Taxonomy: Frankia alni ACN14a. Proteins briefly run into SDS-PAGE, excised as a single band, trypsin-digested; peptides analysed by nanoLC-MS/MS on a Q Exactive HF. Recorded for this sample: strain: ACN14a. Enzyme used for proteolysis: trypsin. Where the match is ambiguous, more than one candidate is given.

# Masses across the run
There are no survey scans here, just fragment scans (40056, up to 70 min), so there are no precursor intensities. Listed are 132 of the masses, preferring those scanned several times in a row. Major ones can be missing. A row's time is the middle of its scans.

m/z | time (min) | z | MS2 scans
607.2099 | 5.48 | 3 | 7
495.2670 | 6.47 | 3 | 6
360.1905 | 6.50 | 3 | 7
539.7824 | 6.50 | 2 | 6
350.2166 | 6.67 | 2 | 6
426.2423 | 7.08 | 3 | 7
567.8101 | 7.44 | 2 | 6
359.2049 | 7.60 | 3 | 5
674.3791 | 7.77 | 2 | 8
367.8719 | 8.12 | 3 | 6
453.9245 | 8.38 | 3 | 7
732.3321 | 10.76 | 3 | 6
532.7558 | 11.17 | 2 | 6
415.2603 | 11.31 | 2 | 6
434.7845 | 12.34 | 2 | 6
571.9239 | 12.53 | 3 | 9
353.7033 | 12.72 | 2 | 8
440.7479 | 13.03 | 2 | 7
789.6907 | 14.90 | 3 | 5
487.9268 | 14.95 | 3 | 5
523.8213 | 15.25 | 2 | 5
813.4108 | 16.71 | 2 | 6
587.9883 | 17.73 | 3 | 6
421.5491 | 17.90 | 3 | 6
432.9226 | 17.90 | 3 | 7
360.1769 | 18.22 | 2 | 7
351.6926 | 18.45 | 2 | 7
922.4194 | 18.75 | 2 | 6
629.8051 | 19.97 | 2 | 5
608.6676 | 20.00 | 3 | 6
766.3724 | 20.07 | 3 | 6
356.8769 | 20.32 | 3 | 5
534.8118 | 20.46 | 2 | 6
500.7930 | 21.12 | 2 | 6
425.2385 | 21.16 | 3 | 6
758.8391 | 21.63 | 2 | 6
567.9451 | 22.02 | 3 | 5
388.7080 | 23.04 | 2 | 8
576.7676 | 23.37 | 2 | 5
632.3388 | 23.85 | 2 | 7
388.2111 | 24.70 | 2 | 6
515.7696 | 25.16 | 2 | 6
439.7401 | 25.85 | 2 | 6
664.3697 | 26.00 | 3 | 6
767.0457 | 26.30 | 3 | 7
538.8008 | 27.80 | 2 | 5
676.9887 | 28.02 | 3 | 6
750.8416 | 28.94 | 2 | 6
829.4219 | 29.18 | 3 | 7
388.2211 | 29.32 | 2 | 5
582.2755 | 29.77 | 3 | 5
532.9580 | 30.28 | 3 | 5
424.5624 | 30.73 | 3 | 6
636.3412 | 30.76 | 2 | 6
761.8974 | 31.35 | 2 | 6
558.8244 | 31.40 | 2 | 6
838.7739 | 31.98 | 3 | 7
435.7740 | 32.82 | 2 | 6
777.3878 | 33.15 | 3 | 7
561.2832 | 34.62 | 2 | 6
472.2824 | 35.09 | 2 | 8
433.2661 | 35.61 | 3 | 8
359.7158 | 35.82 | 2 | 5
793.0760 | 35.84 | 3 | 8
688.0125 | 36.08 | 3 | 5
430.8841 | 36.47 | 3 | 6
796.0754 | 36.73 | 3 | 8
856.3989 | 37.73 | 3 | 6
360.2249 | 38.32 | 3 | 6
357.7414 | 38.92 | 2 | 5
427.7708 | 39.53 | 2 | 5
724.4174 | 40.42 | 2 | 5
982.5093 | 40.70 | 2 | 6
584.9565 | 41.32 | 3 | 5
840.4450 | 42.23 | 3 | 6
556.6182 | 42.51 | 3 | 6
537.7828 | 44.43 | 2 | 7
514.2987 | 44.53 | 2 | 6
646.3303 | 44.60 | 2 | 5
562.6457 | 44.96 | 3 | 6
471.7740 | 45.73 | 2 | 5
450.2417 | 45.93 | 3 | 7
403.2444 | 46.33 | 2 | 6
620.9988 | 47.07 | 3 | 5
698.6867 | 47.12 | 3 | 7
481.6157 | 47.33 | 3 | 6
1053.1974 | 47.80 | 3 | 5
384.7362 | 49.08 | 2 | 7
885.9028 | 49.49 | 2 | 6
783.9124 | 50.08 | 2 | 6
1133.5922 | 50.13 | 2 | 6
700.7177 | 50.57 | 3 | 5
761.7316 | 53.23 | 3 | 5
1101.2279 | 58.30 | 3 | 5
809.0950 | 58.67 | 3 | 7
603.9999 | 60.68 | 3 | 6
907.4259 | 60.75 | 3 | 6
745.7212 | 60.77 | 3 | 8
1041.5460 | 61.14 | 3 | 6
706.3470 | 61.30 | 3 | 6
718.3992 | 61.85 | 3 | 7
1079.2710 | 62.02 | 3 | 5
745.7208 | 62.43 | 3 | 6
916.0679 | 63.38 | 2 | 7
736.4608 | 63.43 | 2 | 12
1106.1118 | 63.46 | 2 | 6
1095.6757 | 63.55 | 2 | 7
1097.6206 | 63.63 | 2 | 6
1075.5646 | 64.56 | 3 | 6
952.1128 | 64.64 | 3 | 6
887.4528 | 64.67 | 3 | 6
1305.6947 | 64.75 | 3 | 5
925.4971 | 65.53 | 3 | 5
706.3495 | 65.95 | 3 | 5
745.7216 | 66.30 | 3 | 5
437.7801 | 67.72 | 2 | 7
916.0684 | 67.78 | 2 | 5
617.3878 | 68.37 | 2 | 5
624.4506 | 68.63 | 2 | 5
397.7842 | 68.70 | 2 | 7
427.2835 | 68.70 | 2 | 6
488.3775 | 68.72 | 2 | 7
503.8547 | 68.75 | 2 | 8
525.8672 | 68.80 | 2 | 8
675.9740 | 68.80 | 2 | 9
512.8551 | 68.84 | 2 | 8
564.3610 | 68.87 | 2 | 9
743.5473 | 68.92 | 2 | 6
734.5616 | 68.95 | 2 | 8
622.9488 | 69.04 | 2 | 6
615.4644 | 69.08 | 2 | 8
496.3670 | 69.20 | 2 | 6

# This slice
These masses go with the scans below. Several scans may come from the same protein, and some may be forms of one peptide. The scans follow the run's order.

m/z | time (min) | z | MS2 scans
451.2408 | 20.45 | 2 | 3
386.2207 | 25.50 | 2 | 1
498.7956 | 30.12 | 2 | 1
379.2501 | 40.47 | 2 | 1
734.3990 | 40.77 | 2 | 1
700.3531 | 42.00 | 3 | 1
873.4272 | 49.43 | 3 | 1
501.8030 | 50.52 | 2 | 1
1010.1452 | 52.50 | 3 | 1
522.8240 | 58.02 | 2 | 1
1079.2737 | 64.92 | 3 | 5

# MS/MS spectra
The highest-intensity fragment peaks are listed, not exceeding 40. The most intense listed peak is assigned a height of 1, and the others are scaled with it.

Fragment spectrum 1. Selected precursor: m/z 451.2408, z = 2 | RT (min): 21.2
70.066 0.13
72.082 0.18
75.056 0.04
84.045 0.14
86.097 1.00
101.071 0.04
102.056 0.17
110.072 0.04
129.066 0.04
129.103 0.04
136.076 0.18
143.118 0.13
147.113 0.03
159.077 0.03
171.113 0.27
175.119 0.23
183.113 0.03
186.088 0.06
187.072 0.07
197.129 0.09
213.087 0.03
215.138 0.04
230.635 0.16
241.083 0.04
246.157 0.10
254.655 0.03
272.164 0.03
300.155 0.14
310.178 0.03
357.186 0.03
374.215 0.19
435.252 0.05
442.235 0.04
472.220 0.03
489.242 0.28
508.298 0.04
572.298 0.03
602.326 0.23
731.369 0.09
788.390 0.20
Call: LGEIDQAR (secure)
Source protein: ABC transporter ATP-binding protein (FRAAL4220, Q0RI10)
Assigned peaks: 84.045 Imm-E-H2O, 86.097 Imm-L/I, 101.071 Imm-Q, 102.056 Imm-E, 143.118 a2, 159.077 internal-GE-CO, 171.113 b2, 175.119 y1, 187.072 internal-GE, 246.157 y2, 272.164 a3, 300.155 b3, 357.186 y3-NH3, 374.215 y3, 442.235 prec-H2O++, 472.220 y4-NH3, 489.242 y4, 602.326 y5, 731.369 y6, 788.390 y7

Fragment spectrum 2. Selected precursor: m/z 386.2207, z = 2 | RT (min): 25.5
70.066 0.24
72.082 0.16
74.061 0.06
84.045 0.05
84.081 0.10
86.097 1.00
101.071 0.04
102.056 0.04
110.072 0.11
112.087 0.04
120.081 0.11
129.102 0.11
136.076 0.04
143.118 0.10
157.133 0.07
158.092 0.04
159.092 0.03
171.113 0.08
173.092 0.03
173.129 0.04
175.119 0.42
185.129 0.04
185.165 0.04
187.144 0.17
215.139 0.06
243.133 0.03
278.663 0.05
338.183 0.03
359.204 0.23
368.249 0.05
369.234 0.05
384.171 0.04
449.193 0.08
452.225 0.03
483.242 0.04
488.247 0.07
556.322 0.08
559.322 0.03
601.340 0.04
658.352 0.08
Call: LGLEPSR (secure)
Source protein: Carboxylate--amine ligase (FRAAL2860, Q0RLV0)
Assigned peaks: 70.066 Imm-P, 84.045 Imm-E-H2O, 86.097 Imm-L/I, 102.056 Imm-E, 112.087 Imm-R-NH3, 143.118 a2, 158.092 y1-NH3, 171.113 b2, 175.119 y1, 215.139 internal-LE-CO, 243.133 internal-LE, 359.204 y3, 488.247 y4, 658.352 y6

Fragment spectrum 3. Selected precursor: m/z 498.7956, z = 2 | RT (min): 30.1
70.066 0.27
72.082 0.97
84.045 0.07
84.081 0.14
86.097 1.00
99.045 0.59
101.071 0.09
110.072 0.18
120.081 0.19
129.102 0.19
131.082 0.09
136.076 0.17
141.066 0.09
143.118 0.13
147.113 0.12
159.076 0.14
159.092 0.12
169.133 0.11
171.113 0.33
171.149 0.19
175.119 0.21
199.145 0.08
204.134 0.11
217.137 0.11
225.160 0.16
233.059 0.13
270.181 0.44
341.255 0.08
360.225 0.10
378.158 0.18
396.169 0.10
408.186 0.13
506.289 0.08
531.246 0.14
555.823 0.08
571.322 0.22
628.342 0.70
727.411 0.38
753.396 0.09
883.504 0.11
Call: LGVVGPNGVGK (secure)
Source protein: ABC transporter ATP-binding protein (FRAAL4220, Q0RI10)
Assigned peaks: 70.066 Imm-P, 72.082 Imm-V, 84.081 Imm-K-NH3, 86.097 Imm-L/I, 129.102 y1-H2O, 143.118 a2, 147.113 y1, 171.113 b2, 171.149 internal-VV-CO, 199.145 internal-VV, 204.134 y2, 270.181 b3, 360.225 y4, 571.322 y6, 628.342 y7, 727.411 y8, 883.504 y10

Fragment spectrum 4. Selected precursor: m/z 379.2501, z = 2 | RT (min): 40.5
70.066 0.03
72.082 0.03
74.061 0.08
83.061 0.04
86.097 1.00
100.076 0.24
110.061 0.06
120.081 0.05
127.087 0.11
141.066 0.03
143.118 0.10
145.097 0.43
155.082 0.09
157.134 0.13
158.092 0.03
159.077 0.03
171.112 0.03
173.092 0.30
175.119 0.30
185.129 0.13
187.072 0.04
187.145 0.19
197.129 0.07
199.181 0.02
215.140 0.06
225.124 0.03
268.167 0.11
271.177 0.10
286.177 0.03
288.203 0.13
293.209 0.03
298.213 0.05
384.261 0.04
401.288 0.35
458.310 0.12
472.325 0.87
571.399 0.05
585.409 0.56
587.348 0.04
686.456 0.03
Call: ATLALLR (secure)
Source protein: Carboxylate--amine ligase (FRAAL2860, Q0RLV0)
Assigned peaks: 74.061 Imm-T, 86.097 Imm-L/I, 145.097 a2, 155.082 b2-H2O, 157.134 internal-LA-CO, 158.092 y1-NH3, 173.092 b2, 175.119 y1, 185.129 internal-LA, 187.145 internal-TL-CO, 197.129 internal-TL-H2O, 215.140 internal-TL, 268.167 b3-H2O, 271.177 y2-NH3, 286.177 b3, 288.203 y2, 293.209 y5++, 298.213 internal-LAL, 384.261 y3-NH3, 401.288 y3, 472.325 y4, 585.409 y5, 686.456 y6

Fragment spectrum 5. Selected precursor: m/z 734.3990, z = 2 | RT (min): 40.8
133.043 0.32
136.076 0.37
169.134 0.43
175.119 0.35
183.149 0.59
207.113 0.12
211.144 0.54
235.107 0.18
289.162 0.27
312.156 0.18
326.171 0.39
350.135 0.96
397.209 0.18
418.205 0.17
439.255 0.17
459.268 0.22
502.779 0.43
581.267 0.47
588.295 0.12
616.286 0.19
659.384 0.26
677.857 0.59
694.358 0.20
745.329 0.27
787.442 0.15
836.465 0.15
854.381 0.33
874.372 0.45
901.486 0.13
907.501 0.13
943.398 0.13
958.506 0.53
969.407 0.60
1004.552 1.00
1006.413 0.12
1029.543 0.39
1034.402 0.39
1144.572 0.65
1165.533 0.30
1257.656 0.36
Call: LPLDAGNQSLGAGVR (secure)
Source protein: ABC transporter ATP-binding protein (FRAAL4220, Q0RI10)
Assigned peaks: 175.119 y1, 183.149 a2, 211.144 b2, 326.171 internal-PLD, 397.209 internal-PLDA, 439.255 b4, 459.268 y5, 659.384 y7, 677.857 y14++, 787.442 y8, 901.486 y9, 958.506 y10, 1029.543 y11, 1144.572 y12, 1257.656 y13
Likely also present: DRAC(cam)IEEC(cam)PVDC(cam)IYEGGR, charge 3, m/z 733.65; its peaks: 289.162 y3, 418.205 y4, 581.267 y5, 616.286 b5, 745.329 b6, 854.381 y7, 874.372 b7, 969.407 y8, 1034.402 b8, 1165.533 y10

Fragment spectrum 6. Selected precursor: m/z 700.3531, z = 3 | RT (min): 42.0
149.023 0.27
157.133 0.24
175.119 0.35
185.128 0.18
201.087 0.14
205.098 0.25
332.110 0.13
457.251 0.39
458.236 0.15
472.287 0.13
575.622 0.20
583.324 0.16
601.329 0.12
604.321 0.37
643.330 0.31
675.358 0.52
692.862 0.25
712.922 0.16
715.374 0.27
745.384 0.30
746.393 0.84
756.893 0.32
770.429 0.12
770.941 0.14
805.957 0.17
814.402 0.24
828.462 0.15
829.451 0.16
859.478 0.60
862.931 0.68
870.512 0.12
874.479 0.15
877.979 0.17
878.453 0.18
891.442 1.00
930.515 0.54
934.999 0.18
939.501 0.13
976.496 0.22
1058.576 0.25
Call: FGLGPDQVTRPADSLSPGER (secure)
Source protein: ABC transporter ATP-binding protein (FRAAL4220, Q0RI10)
Assigned peaks: 175.119 y1, 205.098 b2, 458.236 y4, 643.330 y12++, 692.862 y13++, 745.384 y7, 756.893 y14++, 814.402 b8, 862.931 y16++, 891.442 y17++, 976.496 y19++
Likely also present: AAAEQALAAFPNAR, charge 2, m/z 700.87; its peaks: 457.251 y4, 604.321 y5, 675.358 y6, 746.393 y7, 859.478 y8, 930.515 y9, 1058.576 y10

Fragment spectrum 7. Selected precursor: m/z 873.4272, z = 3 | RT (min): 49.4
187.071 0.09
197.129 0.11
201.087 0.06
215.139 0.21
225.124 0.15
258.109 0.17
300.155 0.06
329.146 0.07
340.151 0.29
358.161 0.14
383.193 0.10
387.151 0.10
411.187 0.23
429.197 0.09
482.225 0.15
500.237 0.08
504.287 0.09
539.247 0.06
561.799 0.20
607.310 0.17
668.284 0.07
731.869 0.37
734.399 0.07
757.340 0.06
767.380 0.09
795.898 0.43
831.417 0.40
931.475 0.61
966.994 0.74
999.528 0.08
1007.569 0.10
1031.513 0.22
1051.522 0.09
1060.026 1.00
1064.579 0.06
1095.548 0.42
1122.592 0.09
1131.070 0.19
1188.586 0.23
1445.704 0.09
Call: ELDAAGEALSAGAPGADDRYSIALER (secure)
Source protein: ABC transporter ATP-binding protein (FRAAL4220, Q0RI10)
Assigned peaks: 187.071 internal-DA, 201.087 internal-EA, 215.139 a2, 225.124 b2-H2O, 258.109 internal-DAA, 300.155 internal-LDA, 329.146 internal-AAGE, 340.151 b3-H2O, 358.161 b3, 411.187 b4-H2O, 429.197 b4, 482.225 b5-H2O, 500.237 b5, 504.287 y8++, 539.247 b6-H2O, 561.799 y9++, 668.284 b7-H2O, 731.869 y13++, 757.340 b8, 767.380 y14++, 795.898 y15++, 831.417 y16++, 931.475 y18++, 966.994 y19++, 1007.569 y8, 1031.513 y20++, 1051.522 y21-NH3++, 1060.026 y21++, 1095.548 y22++, 1122.592 y9, 1131.070 y23++, 1188.586 y24++, 1445.704 y13-NH3

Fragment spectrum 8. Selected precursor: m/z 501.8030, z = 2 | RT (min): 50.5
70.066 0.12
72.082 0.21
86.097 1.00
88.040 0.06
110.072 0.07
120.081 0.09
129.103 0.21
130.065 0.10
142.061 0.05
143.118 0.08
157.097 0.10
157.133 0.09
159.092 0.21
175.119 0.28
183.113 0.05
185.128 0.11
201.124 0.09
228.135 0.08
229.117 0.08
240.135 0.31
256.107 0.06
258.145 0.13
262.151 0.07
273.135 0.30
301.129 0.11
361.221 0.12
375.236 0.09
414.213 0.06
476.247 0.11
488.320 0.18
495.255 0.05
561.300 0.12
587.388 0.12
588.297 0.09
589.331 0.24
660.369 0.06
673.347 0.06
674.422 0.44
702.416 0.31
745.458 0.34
Call: GSLASVLLSR (secure)
Source protein: ABC transporter ATP-binding protein (FRAAL4220, Q0RI10)
Assigned peaks: 72.082 Imm-V, 86.097 Imm-L/I, 157.133 internal-LA-CO, 175.119 y1, 183.113 internal-SL-H2O, 185.128 internal-LA, 201.124 internal-SL, 240.135 b3-H2O, 258.145 b3, 262.151 y2, 375.236 y3, 488.320 y4, 587.388 y5, 674.422 y6, 745.458 y7

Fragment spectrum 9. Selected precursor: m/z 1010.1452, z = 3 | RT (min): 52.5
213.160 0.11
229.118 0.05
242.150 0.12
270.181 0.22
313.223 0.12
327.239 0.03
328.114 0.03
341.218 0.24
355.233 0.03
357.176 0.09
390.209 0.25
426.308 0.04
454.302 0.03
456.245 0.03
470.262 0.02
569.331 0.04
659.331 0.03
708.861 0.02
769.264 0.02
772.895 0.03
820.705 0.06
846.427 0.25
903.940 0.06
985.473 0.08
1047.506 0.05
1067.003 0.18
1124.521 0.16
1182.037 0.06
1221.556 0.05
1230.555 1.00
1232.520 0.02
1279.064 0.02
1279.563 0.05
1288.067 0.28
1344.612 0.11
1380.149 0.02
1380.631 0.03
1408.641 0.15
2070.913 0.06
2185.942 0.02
Call: VIGAIDPDDYYDFQVNRPTVSGTDGASR (secure)
Source protein: Carboxylate--amine ligase (FRAAL2860, Q0RLV0)
Assigned peaks: 213.160 b2, 229.118 internal-ID, 242.150 internal-IGA, 270.181 b3, 313.223 a4, 328.114 internal-DPD, 341.218 b4, 355.233 internal-IGAI, 357.176 internal-GAID, 390.209 y4, 426.308 a5, 454.302 b5, 569.331 b6, 659.331 y13++, 708.861 y14++, 769.264 internal-PDDYYD, 772.895 y15++, 846.427 y16++, 903.940 y17++, 985.473 y18++, 1047.506 y11, 1067.003 y19++, 1124.521 y20++, 1182.037 y21++, 1221.556 y22-H2O++, 1230.555 y22++, 1279.064 y23-H2O++, 1279.563 y23-NH3++, 1288.067 y23++, 1344.612 y24++, 1408.641 y26++

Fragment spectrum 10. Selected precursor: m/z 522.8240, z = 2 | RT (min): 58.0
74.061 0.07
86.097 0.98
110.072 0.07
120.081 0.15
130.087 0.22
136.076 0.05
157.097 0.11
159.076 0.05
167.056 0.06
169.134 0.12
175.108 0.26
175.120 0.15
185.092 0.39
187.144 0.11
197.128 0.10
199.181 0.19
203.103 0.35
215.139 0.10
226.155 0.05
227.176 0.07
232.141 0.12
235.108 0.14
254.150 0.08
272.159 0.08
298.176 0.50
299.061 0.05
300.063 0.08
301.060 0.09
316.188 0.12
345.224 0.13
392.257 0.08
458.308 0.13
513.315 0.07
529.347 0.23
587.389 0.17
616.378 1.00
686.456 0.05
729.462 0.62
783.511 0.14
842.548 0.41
Call: TTLLSALLGR (secure)
Source protein: ABC transporter ATP-binding protein (FRAAL4220, Q0RI10)
Assigned peaks: 74.061 a1, 86.097 Imm-L/I, 159.076 internal-SA, 175.108 a2, 175.120 y1, 185.092 b2-H2O, 187.144 internal-TL-CO, 197.128 internal-TL-H2O, 199.181 internal-LL-CO, 203.103 b2, 215.139 internal-TL, 227.176 internal-LL, 232.141 y2, 254.150 internal-LSA-H2O, 272.159 internal-LSA, 298.176 b3-H2O, 316.188 b3, 345.224 y3, 458.308 y4, 529.347 y5, 616.378 y6, 729.462 y7, 842.548 y8

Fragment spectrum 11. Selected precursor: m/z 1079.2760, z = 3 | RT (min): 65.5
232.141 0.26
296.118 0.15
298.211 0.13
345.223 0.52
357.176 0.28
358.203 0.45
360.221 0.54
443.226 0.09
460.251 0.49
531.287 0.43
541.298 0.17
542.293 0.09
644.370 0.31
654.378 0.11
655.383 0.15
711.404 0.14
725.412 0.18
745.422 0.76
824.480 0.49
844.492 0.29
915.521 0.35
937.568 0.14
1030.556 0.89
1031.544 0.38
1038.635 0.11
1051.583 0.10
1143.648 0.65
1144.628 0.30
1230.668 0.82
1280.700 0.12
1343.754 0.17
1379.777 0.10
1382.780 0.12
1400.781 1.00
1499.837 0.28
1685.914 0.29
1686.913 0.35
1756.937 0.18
Call: none found
Some peaks fit a peptide that may have been co-isolated: ALLQDIAVLTGGQVVAGEVGLSLDAVTLADLGR, charge 3, m/z 1078.94; its peaks: 232.141 y2, 298.211 b3, 345.223 y3, 460.251 y4, 531.287 y5, 541.298 b5, 644.370 y6, 654.378 b6, 745.422 y7, 844.492 y8, 915.521 y9, 937.568 b9, 1030.556 y10, 1230.668 y12, 1343.754 y13, 1400.781 y14, 1499.837 y15, 1685.914 y17, 1756.937 y18

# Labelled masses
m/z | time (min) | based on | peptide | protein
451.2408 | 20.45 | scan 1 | LGEIDQAR | ABC transporter ATP-binding protein (Q0RI10)
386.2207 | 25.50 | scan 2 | LGLEPSR | Carboxylate--amine ligase (Q0RLV0)
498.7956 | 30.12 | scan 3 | LGVVGPNGVGK | ABC transporter ATP-binding protein (Q0RI10)
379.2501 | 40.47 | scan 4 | ATLALLR | Carboxylate--amine ligase (Q0RLV0)
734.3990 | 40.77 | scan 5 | LPLDAGNQSLGAGVR | ABC transporter ATP-binding protein (Q0RI10)
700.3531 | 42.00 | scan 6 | FGLGPDQVTRPADSLSPGER | ABC transporter ATP-binding protein (Q0RI10)
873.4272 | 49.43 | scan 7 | ELDAAGEALSAGAPGADDRYSIALER | ABC transporter ATP-binding protein (Q0RI10)
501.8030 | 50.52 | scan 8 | GSLASVLLSR | ABC transporter ATP-binding protein (Q0RI10)
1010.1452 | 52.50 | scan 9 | VIGAIDPDDYYDFQVNRPTVSGTDGASR | Carboxylate--amine ligase (Q0RLV0)
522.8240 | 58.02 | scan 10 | TTLLSALLGR | ABC transporter ATP-binding protein (Q0RI10)
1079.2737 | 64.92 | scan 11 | unassigned | -

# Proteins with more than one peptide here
- Scans 1, 3, 5, 6, 7, 8 and 10: 7 peptides of ABC transporter ATP-binding protein (FRAAL4220, Q0RI10). These scans cover residues 33-43, 101-126, 168-177, 390-422 and 453-472 of its 547 residues.
- Scans 2, 4 and 9: 3 peptides of Carboxylate--amine ligase (FRAAL2860, Q0RLV0). These scans cover residues 44-71, 154-160 and 201-207 of its 280 residues.